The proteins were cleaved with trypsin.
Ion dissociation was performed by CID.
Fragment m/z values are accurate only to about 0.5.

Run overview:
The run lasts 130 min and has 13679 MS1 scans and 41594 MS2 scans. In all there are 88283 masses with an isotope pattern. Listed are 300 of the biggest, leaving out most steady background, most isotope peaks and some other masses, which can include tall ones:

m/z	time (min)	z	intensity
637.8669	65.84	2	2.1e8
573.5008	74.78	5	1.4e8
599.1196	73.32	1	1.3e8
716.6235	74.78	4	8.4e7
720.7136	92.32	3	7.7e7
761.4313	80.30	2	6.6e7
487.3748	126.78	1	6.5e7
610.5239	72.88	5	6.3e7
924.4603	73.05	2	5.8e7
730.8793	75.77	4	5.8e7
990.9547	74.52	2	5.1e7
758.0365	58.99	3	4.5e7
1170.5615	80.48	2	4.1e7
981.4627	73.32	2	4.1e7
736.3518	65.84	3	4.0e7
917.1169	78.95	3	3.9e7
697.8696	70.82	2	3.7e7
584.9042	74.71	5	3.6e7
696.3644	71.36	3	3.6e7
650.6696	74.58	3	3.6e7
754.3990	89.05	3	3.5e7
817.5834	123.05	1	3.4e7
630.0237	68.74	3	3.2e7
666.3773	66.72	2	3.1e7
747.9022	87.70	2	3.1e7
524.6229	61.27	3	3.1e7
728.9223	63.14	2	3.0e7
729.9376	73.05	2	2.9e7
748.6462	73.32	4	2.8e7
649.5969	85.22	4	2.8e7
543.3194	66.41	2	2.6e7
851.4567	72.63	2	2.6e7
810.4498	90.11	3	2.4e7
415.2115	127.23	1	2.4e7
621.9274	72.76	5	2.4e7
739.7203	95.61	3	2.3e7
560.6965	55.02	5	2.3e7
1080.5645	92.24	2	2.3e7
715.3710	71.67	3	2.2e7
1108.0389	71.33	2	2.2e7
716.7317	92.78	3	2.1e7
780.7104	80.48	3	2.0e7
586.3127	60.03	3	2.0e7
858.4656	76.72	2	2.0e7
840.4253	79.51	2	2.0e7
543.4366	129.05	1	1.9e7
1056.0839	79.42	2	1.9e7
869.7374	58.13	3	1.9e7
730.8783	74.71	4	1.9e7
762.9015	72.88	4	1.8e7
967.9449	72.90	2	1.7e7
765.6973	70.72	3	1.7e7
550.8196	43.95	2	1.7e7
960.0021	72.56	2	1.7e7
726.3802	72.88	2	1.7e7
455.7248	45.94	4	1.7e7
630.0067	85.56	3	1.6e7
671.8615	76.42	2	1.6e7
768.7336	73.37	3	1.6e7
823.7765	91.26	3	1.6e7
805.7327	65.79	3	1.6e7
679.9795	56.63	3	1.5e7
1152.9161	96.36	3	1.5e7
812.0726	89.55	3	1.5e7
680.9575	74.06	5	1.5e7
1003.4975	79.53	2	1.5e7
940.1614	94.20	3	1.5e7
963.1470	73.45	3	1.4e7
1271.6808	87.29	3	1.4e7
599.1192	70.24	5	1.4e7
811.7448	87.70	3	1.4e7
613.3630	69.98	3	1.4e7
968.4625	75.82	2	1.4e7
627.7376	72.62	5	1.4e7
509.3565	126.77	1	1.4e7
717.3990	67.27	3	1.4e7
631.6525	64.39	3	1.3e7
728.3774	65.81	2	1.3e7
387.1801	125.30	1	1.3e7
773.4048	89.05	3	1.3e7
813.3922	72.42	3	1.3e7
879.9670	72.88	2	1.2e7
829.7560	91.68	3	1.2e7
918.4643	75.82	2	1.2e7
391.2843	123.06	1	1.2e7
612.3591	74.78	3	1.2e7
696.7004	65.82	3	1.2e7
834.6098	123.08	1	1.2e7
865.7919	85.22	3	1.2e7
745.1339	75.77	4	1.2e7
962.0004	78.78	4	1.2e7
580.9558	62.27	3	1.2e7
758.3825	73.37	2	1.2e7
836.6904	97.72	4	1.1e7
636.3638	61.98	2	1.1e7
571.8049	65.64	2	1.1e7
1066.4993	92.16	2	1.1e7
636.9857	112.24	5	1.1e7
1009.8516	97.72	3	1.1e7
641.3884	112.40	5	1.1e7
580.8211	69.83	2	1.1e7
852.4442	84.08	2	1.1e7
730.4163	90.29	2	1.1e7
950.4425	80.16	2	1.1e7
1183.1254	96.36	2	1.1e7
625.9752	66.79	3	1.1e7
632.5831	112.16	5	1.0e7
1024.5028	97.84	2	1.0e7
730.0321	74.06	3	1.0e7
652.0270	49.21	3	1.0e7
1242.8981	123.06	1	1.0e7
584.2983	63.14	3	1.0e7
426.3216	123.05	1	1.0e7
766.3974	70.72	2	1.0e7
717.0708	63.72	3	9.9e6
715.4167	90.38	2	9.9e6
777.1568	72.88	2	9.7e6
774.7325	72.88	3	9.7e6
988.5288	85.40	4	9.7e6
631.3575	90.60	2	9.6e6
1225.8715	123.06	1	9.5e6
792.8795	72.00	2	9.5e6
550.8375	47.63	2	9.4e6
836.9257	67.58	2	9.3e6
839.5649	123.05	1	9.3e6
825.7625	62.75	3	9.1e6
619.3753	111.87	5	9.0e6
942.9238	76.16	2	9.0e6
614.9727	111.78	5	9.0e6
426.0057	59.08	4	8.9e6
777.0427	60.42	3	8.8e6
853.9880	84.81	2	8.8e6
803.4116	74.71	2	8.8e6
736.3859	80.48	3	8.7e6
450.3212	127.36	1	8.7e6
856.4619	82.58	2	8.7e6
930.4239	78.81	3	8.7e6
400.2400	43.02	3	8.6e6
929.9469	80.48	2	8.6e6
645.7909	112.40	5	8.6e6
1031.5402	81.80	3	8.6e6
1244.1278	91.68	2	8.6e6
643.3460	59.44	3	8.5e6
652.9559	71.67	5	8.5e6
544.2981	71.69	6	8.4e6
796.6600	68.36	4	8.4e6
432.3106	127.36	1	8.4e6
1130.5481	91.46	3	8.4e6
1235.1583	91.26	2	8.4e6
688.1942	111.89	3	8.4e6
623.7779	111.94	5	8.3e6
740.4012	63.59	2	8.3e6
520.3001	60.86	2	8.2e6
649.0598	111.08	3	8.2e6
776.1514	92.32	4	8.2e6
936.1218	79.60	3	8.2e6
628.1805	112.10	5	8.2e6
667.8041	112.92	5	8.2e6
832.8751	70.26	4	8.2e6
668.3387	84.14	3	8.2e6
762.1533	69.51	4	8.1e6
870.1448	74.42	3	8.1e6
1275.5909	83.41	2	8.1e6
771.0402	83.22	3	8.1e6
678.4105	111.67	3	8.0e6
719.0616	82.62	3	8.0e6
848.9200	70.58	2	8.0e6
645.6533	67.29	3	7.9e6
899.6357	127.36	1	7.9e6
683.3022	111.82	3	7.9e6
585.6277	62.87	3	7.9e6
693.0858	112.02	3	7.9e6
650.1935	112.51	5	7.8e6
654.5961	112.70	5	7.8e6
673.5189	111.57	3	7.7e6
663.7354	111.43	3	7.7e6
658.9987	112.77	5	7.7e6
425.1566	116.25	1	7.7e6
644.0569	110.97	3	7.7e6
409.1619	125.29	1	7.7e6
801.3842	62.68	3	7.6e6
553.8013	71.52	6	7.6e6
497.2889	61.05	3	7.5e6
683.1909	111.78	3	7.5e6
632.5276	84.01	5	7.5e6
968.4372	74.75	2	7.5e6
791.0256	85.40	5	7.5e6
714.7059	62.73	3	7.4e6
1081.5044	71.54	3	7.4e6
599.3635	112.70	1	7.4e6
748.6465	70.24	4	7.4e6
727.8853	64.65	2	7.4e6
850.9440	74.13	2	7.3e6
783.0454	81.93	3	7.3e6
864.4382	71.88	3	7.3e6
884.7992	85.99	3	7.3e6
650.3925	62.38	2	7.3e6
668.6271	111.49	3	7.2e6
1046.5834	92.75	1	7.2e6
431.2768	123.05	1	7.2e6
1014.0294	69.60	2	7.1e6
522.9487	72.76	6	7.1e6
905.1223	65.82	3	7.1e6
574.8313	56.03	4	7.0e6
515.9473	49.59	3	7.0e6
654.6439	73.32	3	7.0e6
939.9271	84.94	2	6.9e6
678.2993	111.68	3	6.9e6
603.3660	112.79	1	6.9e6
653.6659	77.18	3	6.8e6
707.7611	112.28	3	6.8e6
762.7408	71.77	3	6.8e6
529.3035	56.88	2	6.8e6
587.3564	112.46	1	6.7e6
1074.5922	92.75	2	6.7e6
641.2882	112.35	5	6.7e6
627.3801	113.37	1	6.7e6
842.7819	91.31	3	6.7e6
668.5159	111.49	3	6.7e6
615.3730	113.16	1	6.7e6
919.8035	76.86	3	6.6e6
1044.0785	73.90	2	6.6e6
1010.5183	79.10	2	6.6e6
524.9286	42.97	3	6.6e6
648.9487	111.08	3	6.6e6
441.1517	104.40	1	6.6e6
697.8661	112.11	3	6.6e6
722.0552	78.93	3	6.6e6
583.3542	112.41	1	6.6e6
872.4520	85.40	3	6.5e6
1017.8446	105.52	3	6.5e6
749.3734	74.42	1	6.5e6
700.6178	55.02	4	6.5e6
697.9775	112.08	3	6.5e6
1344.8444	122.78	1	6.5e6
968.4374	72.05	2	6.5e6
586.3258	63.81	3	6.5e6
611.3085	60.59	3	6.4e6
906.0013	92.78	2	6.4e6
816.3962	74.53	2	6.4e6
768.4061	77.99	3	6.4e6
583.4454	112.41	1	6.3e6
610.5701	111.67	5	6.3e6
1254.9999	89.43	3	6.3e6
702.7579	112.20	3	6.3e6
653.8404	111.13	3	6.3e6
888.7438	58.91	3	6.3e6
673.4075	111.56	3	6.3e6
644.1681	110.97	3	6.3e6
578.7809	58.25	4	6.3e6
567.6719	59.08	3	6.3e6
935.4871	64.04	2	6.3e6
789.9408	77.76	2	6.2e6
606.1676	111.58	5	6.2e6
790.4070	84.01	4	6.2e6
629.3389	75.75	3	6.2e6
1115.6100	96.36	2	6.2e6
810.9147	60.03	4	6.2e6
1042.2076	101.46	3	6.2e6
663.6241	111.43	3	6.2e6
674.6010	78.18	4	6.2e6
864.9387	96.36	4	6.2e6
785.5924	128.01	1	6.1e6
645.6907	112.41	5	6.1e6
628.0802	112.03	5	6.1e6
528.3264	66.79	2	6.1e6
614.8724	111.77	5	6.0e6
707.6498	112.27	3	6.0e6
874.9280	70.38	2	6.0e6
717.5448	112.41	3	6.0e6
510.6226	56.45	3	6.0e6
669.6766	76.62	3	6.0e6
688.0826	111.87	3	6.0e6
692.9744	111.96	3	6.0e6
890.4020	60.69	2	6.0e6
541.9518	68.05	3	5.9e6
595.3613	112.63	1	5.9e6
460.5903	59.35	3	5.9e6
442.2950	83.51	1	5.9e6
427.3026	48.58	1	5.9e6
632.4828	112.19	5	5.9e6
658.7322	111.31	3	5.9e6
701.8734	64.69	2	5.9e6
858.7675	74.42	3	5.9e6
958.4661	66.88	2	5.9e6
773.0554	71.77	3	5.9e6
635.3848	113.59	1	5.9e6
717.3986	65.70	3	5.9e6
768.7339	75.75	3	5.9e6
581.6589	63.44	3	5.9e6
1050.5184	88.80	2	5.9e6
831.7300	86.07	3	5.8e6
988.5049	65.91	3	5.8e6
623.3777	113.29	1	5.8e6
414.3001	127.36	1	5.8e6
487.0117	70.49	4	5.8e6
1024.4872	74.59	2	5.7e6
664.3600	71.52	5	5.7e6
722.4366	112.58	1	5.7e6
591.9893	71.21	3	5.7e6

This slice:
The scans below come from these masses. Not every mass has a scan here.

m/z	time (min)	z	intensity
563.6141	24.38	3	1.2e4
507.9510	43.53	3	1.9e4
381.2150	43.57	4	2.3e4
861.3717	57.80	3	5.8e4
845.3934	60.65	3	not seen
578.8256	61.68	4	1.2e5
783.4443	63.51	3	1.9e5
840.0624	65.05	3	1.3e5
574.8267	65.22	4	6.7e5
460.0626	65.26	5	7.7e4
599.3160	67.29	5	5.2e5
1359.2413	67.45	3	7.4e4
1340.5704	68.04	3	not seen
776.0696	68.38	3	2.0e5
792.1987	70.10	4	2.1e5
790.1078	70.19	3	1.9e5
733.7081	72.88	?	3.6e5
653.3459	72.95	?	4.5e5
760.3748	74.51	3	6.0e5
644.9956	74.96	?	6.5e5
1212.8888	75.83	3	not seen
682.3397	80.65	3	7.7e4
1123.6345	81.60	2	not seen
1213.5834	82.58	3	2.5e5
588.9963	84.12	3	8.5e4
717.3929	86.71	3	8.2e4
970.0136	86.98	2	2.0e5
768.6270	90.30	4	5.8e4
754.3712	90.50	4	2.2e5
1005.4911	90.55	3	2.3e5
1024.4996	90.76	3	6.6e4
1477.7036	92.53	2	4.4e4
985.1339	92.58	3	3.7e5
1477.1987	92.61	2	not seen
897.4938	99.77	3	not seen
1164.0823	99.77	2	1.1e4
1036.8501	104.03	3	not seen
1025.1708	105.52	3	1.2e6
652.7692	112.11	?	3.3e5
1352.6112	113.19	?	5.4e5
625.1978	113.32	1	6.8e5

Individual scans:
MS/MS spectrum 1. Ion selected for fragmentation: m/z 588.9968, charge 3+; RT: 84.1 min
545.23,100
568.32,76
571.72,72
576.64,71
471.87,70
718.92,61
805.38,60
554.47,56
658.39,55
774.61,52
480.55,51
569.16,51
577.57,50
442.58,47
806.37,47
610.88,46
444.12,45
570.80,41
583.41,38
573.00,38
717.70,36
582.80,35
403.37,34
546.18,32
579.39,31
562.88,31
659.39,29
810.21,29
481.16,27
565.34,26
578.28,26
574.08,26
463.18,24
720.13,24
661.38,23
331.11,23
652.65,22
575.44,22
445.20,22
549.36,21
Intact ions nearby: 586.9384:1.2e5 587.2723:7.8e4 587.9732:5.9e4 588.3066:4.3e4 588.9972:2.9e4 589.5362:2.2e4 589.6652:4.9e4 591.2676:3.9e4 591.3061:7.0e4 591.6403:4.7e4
Peak assignments:
y3	331.11
y4	444.12
y5	545.23
y6	658.39
y7	805.38
b10^2	480.55
b11^2	554.47
b12^2	610.88
b13^2	661.38
b14^2	717.70
b15^2	774.61
b16^2	810.21
y5 isotope	546.18
y6 isotope	659.39
Peptide call: TKSN(deam)GADLTAFLTLLAK (confidence 85%)

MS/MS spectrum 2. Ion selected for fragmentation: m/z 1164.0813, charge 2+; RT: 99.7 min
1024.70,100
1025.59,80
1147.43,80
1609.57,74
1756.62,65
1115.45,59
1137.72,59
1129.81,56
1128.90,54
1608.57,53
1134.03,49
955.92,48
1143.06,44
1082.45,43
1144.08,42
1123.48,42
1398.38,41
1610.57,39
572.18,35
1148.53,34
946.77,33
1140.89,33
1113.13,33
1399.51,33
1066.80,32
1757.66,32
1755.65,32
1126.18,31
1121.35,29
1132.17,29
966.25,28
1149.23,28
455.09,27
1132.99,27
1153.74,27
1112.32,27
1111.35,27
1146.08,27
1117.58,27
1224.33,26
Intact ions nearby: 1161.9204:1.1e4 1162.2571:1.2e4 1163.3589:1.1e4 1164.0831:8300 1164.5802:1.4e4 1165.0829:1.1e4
Peak assignments:
y13	1398.38
y15	1608.57
y16	1755.65
b5	572.18
b4-18	455.09
y13 isotope	1399.51
Peptide call: (cam)-NSTIVFPLPVDMLQGIMGSNH (confidence 30%)

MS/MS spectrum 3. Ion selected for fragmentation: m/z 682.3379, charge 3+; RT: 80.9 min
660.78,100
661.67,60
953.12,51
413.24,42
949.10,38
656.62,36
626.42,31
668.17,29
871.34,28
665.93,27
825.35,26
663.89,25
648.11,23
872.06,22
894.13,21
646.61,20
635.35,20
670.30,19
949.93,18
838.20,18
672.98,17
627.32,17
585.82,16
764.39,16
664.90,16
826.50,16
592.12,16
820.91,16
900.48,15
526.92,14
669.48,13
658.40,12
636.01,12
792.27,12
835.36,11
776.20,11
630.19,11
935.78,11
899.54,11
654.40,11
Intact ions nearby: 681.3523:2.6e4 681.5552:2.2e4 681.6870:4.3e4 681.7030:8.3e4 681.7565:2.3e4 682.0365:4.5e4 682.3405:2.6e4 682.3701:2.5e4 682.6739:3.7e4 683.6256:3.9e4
Peak assignments:
y7	776.20
b12^2	585.82
b13^2	635.35
b15^2	764.39
b16^2	820.91
b13-18^2	626.42
Peptide call: (cam)-VAGTGEGGLEELVEELNSGK (confidence 30%) or VAGTGEGGLEE(cam)LVEELNSGK (confidence 5%)
The fragments leave the site open.

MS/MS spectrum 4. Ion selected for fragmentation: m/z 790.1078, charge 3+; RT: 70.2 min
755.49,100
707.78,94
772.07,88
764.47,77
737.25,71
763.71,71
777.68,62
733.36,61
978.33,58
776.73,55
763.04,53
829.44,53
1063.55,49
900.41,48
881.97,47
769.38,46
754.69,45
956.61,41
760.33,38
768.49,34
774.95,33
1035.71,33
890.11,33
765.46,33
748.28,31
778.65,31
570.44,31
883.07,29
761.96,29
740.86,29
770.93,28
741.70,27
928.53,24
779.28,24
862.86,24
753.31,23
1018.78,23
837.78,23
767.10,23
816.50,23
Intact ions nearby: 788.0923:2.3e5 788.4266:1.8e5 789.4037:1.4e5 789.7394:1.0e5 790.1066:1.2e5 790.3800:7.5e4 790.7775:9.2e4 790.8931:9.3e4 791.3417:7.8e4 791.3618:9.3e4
Peak assignments:
y16^2	900.41
y18^2	978.33
y19^2	1035.71
b6	570.44
b9	956.61
b15^2	829.44
b20^2	1063.55
a9	928.53
Peptide call: GLKDGVILC(cam)TLMNKLQPGSVPK (confidence 90%)

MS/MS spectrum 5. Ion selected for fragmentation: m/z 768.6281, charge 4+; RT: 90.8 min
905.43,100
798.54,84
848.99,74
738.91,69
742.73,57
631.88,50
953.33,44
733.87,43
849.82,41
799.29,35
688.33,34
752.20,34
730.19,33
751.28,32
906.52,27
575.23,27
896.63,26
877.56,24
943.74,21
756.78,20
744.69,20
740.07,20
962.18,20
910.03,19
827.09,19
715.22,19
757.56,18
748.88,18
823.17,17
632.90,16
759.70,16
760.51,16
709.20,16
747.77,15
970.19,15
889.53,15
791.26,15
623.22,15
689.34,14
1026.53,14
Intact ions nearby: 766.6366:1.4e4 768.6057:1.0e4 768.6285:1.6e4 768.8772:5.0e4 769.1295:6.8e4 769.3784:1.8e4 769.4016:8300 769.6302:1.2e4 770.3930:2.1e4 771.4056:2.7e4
Peak assignments:
y14^2	798.54
y15^2	848.99
y16^2	905.43
y17^2	962.18
y19^3	733.87
b9^2	575.23
b10^2	631.88
b11^2	688.33
b12^2	738.91
b15^2 or y16-18^2	896.63
y18^2 or y9-18	1026.53
Peptide call: (cam)-KSDEENLFEIITADEVHYYLQAATSK (confidence 25%)

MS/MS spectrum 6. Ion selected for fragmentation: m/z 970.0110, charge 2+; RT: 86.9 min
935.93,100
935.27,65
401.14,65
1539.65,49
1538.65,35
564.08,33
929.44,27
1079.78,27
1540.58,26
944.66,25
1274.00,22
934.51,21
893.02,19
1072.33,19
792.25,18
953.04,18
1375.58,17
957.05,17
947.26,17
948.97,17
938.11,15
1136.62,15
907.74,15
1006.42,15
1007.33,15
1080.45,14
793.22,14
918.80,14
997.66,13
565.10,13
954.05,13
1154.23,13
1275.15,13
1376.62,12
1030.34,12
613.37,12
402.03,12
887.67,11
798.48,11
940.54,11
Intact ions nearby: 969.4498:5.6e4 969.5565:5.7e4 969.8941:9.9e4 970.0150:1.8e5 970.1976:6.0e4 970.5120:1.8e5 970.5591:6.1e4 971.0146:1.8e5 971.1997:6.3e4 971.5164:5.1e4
Peak assignments:
y3	401.14
y4	564.08
y6	792.25
y8	1006.42
b12	1375.58
b13	1538.65
y3 isotope	402.03
y4 isotope	565.10
b12 isotope	1376.62
Peptide call: (cam)-STLINSLFLTDLYPER (confidence 35%)

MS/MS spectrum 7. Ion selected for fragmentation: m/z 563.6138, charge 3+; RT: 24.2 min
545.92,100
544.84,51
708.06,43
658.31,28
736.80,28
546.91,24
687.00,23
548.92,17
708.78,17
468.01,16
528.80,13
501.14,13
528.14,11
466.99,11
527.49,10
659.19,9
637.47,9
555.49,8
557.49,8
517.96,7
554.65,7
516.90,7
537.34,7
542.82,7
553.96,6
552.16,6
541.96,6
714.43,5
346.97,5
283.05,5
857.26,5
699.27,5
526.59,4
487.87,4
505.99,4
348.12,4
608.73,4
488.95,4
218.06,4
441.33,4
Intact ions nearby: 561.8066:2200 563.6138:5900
Peak assignments: none made
Peptide call: none found

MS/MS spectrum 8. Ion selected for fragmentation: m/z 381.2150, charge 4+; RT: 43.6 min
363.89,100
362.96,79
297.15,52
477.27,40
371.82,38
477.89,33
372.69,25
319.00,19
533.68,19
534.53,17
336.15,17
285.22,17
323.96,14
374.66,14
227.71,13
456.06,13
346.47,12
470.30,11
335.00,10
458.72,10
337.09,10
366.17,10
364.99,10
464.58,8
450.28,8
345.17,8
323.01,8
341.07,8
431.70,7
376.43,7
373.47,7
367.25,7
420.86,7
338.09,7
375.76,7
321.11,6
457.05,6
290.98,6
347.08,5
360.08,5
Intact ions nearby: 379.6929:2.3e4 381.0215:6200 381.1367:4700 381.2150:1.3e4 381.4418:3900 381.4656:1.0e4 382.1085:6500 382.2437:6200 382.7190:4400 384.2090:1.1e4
Peak assignments:
y6^2	362.96
y7^2	420.86
y8^2 or b8^2	477.27
Peptide call: LDNILLDRDGHIK (confidence 99%)

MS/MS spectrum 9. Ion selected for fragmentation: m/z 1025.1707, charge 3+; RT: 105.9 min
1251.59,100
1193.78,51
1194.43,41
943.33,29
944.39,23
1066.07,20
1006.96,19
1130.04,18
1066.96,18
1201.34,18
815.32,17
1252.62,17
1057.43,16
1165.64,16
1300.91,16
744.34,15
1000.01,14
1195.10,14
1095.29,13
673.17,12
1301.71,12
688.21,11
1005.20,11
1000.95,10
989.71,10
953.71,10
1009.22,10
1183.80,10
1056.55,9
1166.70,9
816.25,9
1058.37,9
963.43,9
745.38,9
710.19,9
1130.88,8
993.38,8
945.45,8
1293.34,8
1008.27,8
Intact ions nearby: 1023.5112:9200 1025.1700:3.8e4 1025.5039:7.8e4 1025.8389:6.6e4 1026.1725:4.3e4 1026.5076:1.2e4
Peak assignments:
y7	673.17
y8	744.34
y9	815.32
y11	943.33
y12	1056.55
y20^2	963.43
y24^2	1193.78
y25^2	1251.59
b6	688.21
b19^2	1066.07
b21^2	1130.04
b22^2	1165.64
b25^2	1293.34
y8 isotope	745.38
y9 isotope	816.25
Peptide call: GTEWVDPEDPTVIAENELLGAAAAIEAAAK with a sodium ion in place of a proton (+21.982 Da); the site is not settled (confidence 40%)

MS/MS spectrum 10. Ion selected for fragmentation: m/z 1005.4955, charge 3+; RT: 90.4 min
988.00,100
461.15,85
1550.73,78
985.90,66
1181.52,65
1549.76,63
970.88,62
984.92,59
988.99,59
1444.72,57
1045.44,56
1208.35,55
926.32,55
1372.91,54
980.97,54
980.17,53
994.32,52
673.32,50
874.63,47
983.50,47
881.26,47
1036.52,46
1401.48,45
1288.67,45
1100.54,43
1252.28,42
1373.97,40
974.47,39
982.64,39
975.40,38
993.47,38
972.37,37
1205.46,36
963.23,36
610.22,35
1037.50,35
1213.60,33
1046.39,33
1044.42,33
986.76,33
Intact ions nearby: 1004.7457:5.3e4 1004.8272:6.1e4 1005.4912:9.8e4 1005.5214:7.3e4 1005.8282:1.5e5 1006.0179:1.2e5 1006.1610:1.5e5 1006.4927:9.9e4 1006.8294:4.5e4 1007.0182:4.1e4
Peak assignments:
y8	881.26
y9	1044.42
y10	1181.52
y19^2	1100.54
y21^2	1213.60
b17^2	985.90
b10 or b20^2	1205.46
Peptide call: KSDEENLFEIITADEVHYYLQAATSK (confidence 90%)

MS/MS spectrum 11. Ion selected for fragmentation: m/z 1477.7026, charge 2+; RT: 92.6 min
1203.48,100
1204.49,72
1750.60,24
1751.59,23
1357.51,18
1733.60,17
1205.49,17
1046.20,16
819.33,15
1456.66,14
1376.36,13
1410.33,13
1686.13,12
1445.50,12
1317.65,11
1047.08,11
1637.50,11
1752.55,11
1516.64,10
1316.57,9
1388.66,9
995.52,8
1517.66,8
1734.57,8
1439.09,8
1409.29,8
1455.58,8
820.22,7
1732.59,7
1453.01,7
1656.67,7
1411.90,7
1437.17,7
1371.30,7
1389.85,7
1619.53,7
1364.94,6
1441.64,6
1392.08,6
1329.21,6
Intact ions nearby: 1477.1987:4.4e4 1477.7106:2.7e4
Peak assignments:
y7	819.33
y11	1203.48
y12	1316.57
y14	1516.64
b14	1637.50
b15	1750.60
b14-18	1619.53
b15-18	1732.59
b15-17	1733.60
y7 isotope	820.22
y11 isotope	1204.49
y14 isotope	1517.66
b15-17 isotope	1734.57
b15 isotope	1751.59
Peptide call: SIEELDC(cam)SFNEIEALPSSIGQLTNMR at M+1 (confidence 55%)

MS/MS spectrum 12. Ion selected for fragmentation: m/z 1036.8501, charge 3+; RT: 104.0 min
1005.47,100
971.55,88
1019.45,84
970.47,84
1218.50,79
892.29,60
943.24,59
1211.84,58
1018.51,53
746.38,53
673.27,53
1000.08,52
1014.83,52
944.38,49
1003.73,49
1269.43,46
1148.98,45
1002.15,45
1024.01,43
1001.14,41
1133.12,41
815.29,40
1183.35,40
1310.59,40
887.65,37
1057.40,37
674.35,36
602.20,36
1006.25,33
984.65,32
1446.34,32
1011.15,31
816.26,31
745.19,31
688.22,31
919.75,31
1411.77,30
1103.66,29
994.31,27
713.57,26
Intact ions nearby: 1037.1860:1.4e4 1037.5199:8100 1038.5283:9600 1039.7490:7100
Peak assignments:
y6	602.20
y7	673.27
y9	815.29
y11	943.24
b6	745.19
b10	1183.35
b17^2	970.47
b23^2	1218.50
b25^2	1310.59
b28^2	1446.34
Peptide call: (cam)-GTEWVDPEDPTVIAENELLGAAAAIEAAAK (confidence 30%)

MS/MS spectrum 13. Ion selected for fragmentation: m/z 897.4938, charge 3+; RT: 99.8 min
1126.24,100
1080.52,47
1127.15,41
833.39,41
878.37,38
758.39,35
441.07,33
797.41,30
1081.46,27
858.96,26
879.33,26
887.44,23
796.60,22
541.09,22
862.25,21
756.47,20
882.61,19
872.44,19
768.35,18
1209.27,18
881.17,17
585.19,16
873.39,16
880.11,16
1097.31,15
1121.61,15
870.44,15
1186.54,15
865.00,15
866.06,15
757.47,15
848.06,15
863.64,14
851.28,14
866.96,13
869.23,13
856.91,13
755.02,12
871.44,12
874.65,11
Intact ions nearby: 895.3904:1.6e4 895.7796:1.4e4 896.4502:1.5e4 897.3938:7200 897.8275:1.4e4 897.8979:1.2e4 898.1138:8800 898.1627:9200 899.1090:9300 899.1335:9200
Peak assignments:
y9	1080.52
y15^2	833.39
b14^2 or y6-17	756.47
y9 isotope	1081.46
Peptide call: (cam)-VQSLVDTILADPDSVPPIDVLWIK (confidence 30%)

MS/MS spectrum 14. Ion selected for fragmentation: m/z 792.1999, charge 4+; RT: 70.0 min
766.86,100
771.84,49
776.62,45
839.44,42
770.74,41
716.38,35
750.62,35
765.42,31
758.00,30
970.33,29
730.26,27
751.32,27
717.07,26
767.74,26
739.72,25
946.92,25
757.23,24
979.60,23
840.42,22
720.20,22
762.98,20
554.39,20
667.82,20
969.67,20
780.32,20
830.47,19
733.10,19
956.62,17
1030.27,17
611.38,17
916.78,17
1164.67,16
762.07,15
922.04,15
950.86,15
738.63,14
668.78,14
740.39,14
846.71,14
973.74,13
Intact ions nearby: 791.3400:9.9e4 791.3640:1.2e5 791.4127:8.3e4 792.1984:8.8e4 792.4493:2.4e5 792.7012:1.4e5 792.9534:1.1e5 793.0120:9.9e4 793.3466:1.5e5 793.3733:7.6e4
Peak assignments:
y8	839.44
y14^2	738.63
y17^2	916.78
y19^2	1030.27
y21^3	770.74
b8	970.33
b9^2	554.39
b11^2	667.82
b20^3	776.62
b10^2 or y17^3	611.38
Peptide call: (cam)-IEASRNELHNLLDKPQLQGIPVLVLGNK (confidence 35%)

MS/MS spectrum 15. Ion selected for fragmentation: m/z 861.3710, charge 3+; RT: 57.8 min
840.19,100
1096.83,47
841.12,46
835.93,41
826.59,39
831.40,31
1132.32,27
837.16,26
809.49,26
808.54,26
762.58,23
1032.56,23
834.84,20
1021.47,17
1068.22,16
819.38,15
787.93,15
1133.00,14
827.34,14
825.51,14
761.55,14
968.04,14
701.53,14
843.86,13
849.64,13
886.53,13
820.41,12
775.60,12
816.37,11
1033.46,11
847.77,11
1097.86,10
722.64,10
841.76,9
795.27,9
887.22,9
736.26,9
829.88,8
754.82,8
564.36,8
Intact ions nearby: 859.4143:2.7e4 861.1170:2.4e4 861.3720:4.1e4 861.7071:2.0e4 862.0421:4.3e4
Peak assignments:
y9^2	564.36
y12^2	736.26
y14^2	886.53
y15^2	968.04
y16^2	1032.56
y17^2	1068.22
y18^2	1096.83
y19^2	1132.32
b15^2	834.84
Peptide call: YGVAGAEYWDNNDGRDYSLTC(cam)R (confidence 90%)

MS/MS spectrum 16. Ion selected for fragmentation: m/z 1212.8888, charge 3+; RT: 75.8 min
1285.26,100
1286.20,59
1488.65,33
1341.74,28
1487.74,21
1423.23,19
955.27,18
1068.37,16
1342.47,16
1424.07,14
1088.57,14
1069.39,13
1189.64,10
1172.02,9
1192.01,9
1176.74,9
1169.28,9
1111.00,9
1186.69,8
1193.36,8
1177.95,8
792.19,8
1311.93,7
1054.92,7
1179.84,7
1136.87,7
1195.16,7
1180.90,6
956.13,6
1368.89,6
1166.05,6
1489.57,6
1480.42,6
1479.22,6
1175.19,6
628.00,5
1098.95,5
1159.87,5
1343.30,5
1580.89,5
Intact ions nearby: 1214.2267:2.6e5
Peak assignments:
y20^2	1054.92
y24^2	1285.26
y25^2	1341.74
y26^2	1423.23
y27^2	1487.74
y29^2	1580.89
b7	792.19
b8	955.27
b9	1068.37
b24-18^2	1311.93
b8 isotope	956.13
b9 isotope	1069.39
Peptide call: (cam)-DGSC(cam)SVEYIPYEAGTYSLNVTYGGHQVPGSPFK (confidence 35%)

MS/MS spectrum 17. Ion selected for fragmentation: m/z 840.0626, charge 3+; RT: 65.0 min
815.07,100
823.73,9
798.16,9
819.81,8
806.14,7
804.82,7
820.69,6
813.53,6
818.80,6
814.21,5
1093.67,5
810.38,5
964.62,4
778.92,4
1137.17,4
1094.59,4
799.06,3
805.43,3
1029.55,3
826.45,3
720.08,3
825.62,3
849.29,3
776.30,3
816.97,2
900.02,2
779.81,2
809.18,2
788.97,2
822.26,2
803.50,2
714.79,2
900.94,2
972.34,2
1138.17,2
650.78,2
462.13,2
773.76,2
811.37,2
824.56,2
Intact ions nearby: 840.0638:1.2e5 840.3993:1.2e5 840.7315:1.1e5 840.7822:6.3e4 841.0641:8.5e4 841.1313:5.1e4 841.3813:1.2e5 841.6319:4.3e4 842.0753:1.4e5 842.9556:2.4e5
Peak assignments:
y7	849.29
b11^2	714.79
b12^2	778.92
b14^2	900.02
b17^2	1093.67
b18^2	1137.17
Peptide call: (cam)-KMQQNIQELEEQLEEEESAR (confidence 40%) or KMQQNIQELE(cam)EQLEEEESAR (confidence 5%) or KMQQNIQE(cam)LEEQLEEEESAR (confidence 5%) or KM(cam)QQNIQELEEQLEEEESAR (confidence 5%)
The fragments leave the site open.

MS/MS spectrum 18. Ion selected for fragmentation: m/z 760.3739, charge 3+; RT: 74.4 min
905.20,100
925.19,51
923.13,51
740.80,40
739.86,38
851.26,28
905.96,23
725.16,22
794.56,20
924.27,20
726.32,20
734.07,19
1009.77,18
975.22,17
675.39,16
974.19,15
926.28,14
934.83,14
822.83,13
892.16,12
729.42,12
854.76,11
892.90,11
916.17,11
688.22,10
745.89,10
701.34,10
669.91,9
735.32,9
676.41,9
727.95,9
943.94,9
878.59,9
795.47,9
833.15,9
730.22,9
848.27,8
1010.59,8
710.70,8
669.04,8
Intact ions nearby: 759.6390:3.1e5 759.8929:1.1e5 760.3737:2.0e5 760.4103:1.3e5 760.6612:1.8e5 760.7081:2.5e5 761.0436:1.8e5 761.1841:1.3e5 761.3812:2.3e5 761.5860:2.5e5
Peak assignments:
y14^2	701.34
y15^2	794.56
y16^2	851.26
y18^2	974.19
b7	878.59
Peptide call: (cam)-FGAVFLWDTGSSVGEITGHNK (confidence 25%)

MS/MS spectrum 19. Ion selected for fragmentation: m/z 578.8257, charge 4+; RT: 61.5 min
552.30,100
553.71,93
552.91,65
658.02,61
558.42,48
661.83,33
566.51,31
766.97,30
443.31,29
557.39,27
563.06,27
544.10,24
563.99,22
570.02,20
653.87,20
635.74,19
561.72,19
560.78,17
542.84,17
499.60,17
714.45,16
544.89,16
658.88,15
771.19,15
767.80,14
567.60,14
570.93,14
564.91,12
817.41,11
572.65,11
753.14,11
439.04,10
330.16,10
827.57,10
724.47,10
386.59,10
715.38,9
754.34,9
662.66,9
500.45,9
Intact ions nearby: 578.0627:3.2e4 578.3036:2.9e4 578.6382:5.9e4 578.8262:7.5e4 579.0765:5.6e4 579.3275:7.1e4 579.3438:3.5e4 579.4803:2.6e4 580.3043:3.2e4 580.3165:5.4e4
Peak assignments:
y12^2	658.02
y13^2	714.45
y14^2	771.19
y15^2	827.57
b5^2	330.16
b11^2	661.83
y10^2 or y15^3	552.30
Peptide call: RHM(ox)FALLLPNISDASIELKK (confidence 90%)

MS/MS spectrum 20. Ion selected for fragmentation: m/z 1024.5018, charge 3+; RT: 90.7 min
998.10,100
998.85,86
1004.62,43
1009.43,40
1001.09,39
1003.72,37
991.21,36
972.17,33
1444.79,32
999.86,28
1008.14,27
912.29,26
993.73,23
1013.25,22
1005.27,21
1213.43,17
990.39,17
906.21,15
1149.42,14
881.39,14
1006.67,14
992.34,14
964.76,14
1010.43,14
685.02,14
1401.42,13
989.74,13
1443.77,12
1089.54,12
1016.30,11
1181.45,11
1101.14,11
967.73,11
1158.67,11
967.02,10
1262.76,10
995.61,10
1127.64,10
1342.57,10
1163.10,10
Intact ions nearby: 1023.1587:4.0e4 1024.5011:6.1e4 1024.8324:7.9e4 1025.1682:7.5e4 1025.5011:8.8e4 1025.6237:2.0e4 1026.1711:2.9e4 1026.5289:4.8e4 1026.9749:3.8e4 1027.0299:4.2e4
Peak assignments:
y8	881.39
y10	1181.45
y18^3	685.02
y21^2	1213.43
y23^2	1342.57
y25^2	1443.77
b9	1149.42
b10 or y11-18	1262.76
Peptide call: (cam)-KSDEENLFEIITADEVHYYLQAATSK (confidence 30%) or K(cam)SDEENLFEIITADEVHYYLQAATSK (confidence 5%)
The fragments leave the site open.

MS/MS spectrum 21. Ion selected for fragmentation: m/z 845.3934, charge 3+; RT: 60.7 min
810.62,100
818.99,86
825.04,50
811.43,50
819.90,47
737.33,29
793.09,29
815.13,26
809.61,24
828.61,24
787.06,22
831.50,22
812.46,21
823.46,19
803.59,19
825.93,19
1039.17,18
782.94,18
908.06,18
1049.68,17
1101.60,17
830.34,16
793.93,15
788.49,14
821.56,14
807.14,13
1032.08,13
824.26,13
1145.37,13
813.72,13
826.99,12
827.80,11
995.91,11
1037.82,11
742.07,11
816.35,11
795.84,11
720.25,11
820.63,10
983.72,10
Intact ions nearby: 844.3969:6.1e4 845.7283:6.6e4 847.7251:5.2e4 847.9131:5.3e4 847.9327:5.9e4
Peak assignments:
y6	720.25
y13^2	795.84
y17^2	1037.82
b12^2 or y13-18^2	787.06
y18^2 or b17^2	1101.60
Peptide call: (cam)-KM(ox)QQNIQELEEQLEEEESAR (confidence 25%)

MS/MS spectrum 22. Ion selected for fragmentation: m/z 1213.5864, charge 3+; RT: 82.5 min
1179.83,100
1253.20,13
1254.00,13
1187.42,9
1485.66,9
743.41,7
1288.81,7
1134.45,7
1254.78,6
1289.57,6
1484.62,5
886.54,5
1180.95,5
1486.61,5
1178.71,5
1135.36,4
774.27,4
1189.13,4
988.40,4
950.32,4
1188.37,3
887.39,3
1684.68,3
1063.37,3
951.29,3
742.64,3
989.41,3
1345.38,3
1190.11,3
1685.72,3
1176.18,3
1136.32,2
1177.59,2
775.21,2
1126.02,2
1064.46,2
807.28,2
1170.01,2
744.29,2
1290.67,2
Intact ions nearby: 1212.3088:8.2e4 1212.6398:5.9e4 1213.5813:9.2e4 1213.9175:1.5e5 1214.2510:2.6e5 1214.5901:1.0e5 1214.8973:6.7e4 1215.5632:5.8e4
Peak assignments:
y6	774.27
y8	988.40
y13	1484.62
y14^2	807.28
y15	1684.68
y16^2	886.54
y23^2	1253.20
b8	950.32
b9	1063.37
b10	1134.45
b11-18	1187.42
y6 isotope	775.21
y8 isotope	989.41
b9 isotope	1064.46
b10 isotope	1135.36
b11-18 isotope	1188.37
y15 isotope	1685.72
Peptide call: VVWSDSFEIAAPSDSYLSAEPGQDVTLTC(cam)QLPR (confidence 90%)

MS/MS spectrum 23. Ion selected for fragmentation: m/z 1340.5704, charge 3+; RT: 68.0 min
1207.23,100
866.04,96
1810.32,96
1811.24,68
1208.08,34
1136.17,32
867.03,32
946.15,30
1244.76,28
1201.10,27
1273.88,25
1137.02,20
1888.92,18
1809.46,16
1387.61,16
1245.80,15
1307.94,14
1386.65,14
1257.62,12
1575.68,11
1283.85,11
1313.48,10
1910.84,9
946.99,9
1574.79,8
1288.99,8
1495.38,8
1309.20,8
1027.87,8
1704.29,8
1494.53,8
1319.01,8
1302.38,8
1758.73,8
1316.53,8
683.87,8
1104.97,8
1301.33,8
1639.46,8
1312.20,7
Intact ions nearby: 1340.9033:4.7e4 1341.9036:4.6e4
Peak assignments:
y11^2	683.87
y15^2	866.04
y16^2	946.15
y17^2	1027.87
y23^2	1386.65
y25^2	1494.53
y26^2	1574.79
y27^2	1639.46
y30^3	1207.23
y31^3	1244.76
y32^3	1273.88
b30^2	1758.73
Peptide call: SLSLPDEEC(cam)SEVC(cam)LEGC(cam)YC(cam)PPGLYQDERGDC(cam)VPK at M+1 (confidence 85%)

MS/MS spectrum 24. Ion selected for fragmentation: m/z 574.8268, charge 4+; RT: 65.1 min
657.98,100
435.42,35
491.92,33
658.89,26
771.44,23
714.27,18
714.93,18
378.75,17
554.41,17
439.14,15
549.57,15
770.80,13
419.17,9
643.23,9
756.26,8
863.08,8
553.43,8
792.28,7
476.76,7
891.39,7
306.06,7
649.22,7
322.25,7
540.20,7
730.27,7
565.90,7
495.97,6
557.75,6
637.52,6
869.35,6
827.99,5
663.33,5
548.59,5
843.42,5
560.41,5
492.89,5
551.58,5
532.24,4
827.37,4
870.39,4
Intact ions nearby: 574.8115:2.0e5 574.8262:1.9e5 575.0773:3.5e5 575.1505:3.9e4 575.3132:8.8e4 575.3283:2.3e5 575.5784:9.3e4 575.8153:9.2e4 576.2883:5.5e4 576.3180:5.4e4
Compared with scan 19, the neutral mass is about 16.00 Da lighter. Shared peaks include that scan's y12^2 and y14^2. Moved by the same mass, divided by the ion's charge: scan 19's b5^2 to 322.25.
Peak assignments:
y12^2	657.98
y12^3	439.14
y14^2	770.80
y16^2	863.08
b5	643.23
b5^2	322.25
b6	756.26
b6^2	378.75
b7	869.35
b7^2	435.42
b8^2	491.92
b4-18	554.41
y13^2 or y19^3	714.27
Peptide call: RHMFALLLPNISDASIELKK (confidence 90%)

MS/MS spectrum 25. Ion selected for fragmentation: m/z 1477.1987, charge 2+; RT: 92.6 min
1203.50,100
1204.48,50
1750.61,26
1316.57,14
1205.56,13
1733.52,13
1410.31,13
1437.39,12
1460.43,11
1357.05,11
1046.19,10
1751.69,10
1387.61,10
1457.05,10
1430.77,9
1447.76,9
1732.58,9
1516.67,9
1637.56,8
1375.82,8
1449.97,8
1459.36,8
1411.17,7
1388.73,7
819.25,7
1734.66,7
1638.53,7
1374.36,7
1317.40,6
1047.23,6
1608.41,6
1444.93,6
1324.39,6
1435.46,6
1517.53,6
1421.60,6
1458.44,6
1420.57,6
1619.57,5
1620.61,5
Peak assignments:
y11	1203.50
y12	1316.57
y13	1387.61
y14	1516.67
b11	1324.39
b12	1437.39
b14	1637.56
b15	1750.61
b12-17	1420.57
b14-18	1619.57
b15-18	1732.58
y11 isotope	1204.48
y12 isotope	1317.40
y13 isotope	1388.73
b12-17 isotope	1421.60
y14 isotope	1517.53
b14 isotope	1638.53
b15 isotope	1751.69
Peptide call: SIEELDC(cam)SFNEIEALPSSIGQLTNMR (confidence 60%)

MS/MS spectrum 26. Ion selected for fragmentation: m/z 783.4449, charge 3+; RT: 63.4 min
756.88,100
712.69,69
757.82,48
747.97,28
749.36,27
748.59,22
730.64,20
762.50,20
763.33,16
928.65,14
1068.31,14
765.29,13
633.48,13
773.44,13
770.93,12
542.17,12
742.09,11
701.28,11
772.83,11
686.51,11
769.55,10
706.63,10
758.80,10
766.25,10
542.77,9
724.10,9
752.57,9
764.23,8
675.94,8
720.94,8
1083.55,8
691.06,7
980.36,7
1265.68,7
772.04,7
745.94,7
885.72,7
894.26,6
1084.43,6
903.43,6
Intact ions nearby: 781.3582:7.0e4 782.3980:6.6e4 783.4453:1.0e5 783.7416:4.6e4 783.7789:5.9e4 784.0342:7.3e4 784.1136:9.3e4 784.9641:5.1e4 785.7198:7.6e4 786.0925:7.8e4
Peak assignments: none made
Peptide call: unassigned

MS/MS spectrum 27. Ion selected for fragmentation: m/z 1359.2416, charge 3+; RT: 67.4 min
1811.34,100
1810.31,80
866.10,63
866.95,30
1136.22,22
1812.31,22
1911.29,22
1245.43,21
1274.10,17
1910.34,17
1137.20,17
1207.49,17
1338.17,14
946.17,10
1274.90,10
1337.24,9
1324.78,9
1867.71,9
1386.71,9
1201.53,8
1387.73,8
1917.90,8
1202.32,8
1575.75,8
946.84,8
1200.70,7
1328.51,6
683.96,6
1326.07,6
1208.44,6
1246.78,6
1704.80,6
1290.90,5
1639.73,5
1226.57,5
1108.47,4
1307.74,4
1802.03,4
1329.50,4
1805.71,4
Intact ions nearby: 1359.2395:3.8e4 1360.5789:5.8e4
Peak assignments: none made
Peptide call: not identified

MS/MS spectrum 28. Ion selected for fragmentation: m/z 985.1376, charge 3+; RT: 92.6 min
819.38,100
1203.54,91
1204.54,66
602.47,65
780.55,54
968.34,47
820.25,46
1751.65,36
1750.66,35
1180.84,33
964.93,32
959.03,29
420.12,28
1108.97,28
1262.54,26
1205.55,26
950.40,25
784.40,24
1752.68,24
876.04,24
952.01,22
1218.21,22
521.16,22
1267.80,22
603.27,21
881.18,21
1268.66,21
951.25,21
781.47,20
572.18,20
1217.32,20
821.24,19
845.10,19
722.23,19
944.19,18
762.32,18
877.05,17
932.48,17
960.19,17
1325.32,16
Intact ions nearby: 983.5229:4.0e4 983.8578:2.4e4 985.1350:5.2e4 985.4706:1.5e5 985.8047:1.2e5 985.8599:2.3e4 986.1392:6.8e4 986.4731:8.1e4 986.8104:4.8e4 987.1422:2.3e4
Peak assignments:
y3	420.12
y4	521.16
y6	762.32
y7	819.38
y8	932.48
y11	1203.54
y11^2	602.47
b5	572.18
b15	1750.66
b15^2	876.04
b17^2	968.34
b22^2	1217.32
b23^2	1267.80
b17-18^2	959.03
y7 isotope	820.25
y11 isotope	1204.54
b15 isotope	1751.65
Peptide call: SIEELDC(cam)SFNEIEALPSSIGQLTNMR (confidence 90%)

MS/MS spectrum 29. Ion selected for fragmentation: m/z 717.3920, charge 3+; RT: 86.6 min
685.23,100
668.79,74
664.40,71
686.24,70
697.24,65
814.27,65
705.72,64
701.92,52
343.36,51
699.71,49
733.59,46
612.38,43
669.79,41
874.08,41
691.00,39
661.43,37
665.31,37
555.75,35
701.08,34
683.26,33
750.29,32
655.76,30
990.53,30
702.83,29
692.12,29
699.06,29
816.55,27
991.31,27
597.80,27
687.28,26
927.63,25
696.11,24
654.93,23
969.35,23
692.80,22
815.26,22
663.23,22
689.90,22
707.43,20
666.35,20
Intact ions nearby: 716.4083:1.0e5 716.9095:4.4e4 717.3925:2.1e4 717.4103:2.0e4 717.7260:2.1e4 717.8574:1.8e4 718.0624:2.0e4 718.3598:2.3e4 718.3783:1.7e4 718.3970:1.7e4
Peak assignments:
y7	685.23
y7^2	343.36
y8	814.27
y9	927.63
b10^2	555.75
b11^2	612.38
b12^2	668.79
b13^2	733.59
b16^2	874.08
y8 isotope	815.26
Peptide call: MLTAVQEISHLIEPLASAAR (confidence 75%)

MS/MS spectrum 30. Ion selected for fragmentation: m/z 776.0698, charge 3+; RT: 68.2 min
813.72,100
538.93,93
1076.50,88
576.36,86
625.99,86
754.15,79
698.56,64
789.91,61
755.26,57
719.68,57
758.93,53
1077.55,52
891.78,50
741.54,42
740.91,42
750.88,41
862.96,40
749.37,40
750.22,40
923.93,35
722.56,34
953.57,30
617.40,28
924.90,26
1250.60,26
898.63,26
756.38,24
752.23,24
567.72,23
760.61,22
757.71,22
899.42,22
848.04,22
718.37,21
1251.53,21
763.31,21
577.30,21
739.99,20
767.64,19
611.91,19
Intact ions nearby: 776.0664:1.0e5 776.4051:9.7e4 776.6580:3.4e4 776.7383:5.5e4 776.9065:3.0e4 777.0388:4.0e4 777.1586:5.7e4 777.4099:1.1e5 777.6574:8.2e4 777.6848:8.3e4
Peak assignments: none made
Peptide call: unassigned

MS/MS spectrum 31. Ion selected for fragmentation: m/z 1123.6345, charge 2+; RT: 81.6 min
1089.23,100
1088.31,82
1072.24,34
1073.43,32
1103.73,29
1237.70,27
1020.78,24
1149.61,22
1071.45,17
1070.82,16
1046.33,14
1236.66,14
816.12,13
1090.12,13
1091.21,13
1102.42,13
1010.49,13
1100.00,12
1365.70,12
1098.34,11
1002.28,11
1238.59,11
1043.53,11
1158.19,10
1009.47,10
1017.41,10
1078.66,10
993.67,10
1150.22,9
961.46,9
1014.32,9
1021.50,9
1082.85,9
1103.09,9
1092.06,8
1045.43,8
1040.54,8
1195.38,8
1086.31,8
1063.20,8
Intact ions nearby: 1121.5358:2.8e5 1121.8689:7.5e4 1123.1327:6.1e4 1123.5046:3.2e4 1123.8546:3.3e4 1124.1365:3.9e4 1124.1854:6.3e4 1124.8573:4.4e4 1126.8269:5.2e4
Peak assignments:
y10	1040.54
y12	1236.66
b8	1009.47
a9	1078.66
Peptide call: YYLSLLQQPVQQSLLLGGPK at M+1 (confidence 20%) or ALPATRAAAHDRLLLLLC(cam)DR (confidence 20%)
Another sequence also explains some of the peaks.

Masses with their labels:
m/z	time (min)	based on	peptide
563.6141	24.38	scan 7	unknown
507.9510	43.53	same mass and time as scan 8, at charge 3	LDNILLDRDGHIK
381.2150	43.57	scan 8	LDNILLDRDGHIK
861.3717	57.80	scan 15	YGVAGAEYWDNNDGRDYSLTC(cam)R
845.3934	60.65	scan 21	(cam)-KM(ox)QQNIQELEEQLEEEESAR (only a guess)
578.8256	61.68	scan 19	RHM(ox)FALLLPNISDASIELKK
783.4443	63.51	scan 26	unknown
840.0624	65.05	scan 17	(cam)-KMQQNIQELEEQLEEEESAR (only a guess)
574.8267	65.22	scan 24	RHMFALLLPNISDASIELKK
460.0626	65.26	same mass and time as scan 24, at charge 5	RHMFALLLPNISDASIELKK
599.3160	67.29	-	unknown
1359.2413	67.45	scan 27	unknown
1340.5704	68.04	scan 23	SLSLPDEEC(cam)SEVC(cam)LEGC(cam)YC(cam)PPGLYQDERGDC(cam)VPK at M+1
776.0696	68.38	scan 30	unknown
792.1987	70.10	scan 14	(cam)-IEASRNELHNLLDKPQLQGIPVLVLGNK (only a guess)
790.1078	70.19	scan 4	GLKDGVILC(cam)TLMNKLQPGSVPK
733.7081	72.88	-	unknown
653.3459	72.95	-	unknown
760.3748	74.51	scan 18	(cam)-FGAVFLWDTGSSVGEITGHNK (only a guess)
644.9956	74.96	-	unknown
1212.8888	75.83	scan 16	(cam)-DGSC(cam)SVEYIPYEAGTYSLNVTYGGHQVPGSPFK (only a guess)
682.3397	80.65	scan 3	(cam)-VAGTGEGGLEELVEELNSGK (only a guess)
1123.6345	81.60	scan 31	YYLSLLQQPVQQSLLLGGPK at M+1 (only a guess)
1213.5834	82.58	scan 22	VVWSDSFEIAAPSDSYLSAEPGQDVTLTC(cam)QLPR
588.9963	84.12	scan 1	TKSN(deam)GADLTAFLTLLAK
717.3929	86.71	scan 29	MLTAVQEISHLIEPLASAAR (uncertain)
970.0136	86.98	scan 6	(cam)-STLINSLFLTDLYPER (only a guess)
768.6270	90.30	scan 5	(cam)-KSDEENLFEIITADEVHYYLQAATSK (only a guess)
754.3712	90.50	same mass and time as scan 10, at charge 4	KSDEENLFEIITADEVHYYLQAATSK
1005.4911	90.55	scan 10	KSDEENLFEIITADEVHYYLQAATSK
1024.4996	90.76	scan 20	(cam)-KSDEENLFEIITADEVHYYLQAATSK (only a guess)
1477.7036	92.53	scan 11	SIEELDC(cam)SFNEIEALPSSIGQLTNMR at M+1 (uncertain)
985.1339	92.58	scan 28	SIEELDC(cam)SFNEIEALPSSIGQLTNMR
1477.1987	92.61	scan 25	SIEELDC(cam)SFNEIEALPSSIGQLTNMR (uncertain)
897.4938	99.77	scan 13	(cam)-VQSLVDTILADPDSVPPIDVLWIK (only a guess)
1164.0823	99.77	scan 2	(cam)-NSTIVFPLPVDMLQGIMGSNH (only a guess)
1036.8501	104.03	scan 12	(cam)-GTEWVDPEDPTVIAENELLGAAAAIEAAAK (only a guess)
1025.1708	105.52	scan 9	GTEWVDPEDPTVIAENELLGAAAAIEAAAK + a sodium ion in place of a proton (+21.982 Da) (site open) (only a guess)
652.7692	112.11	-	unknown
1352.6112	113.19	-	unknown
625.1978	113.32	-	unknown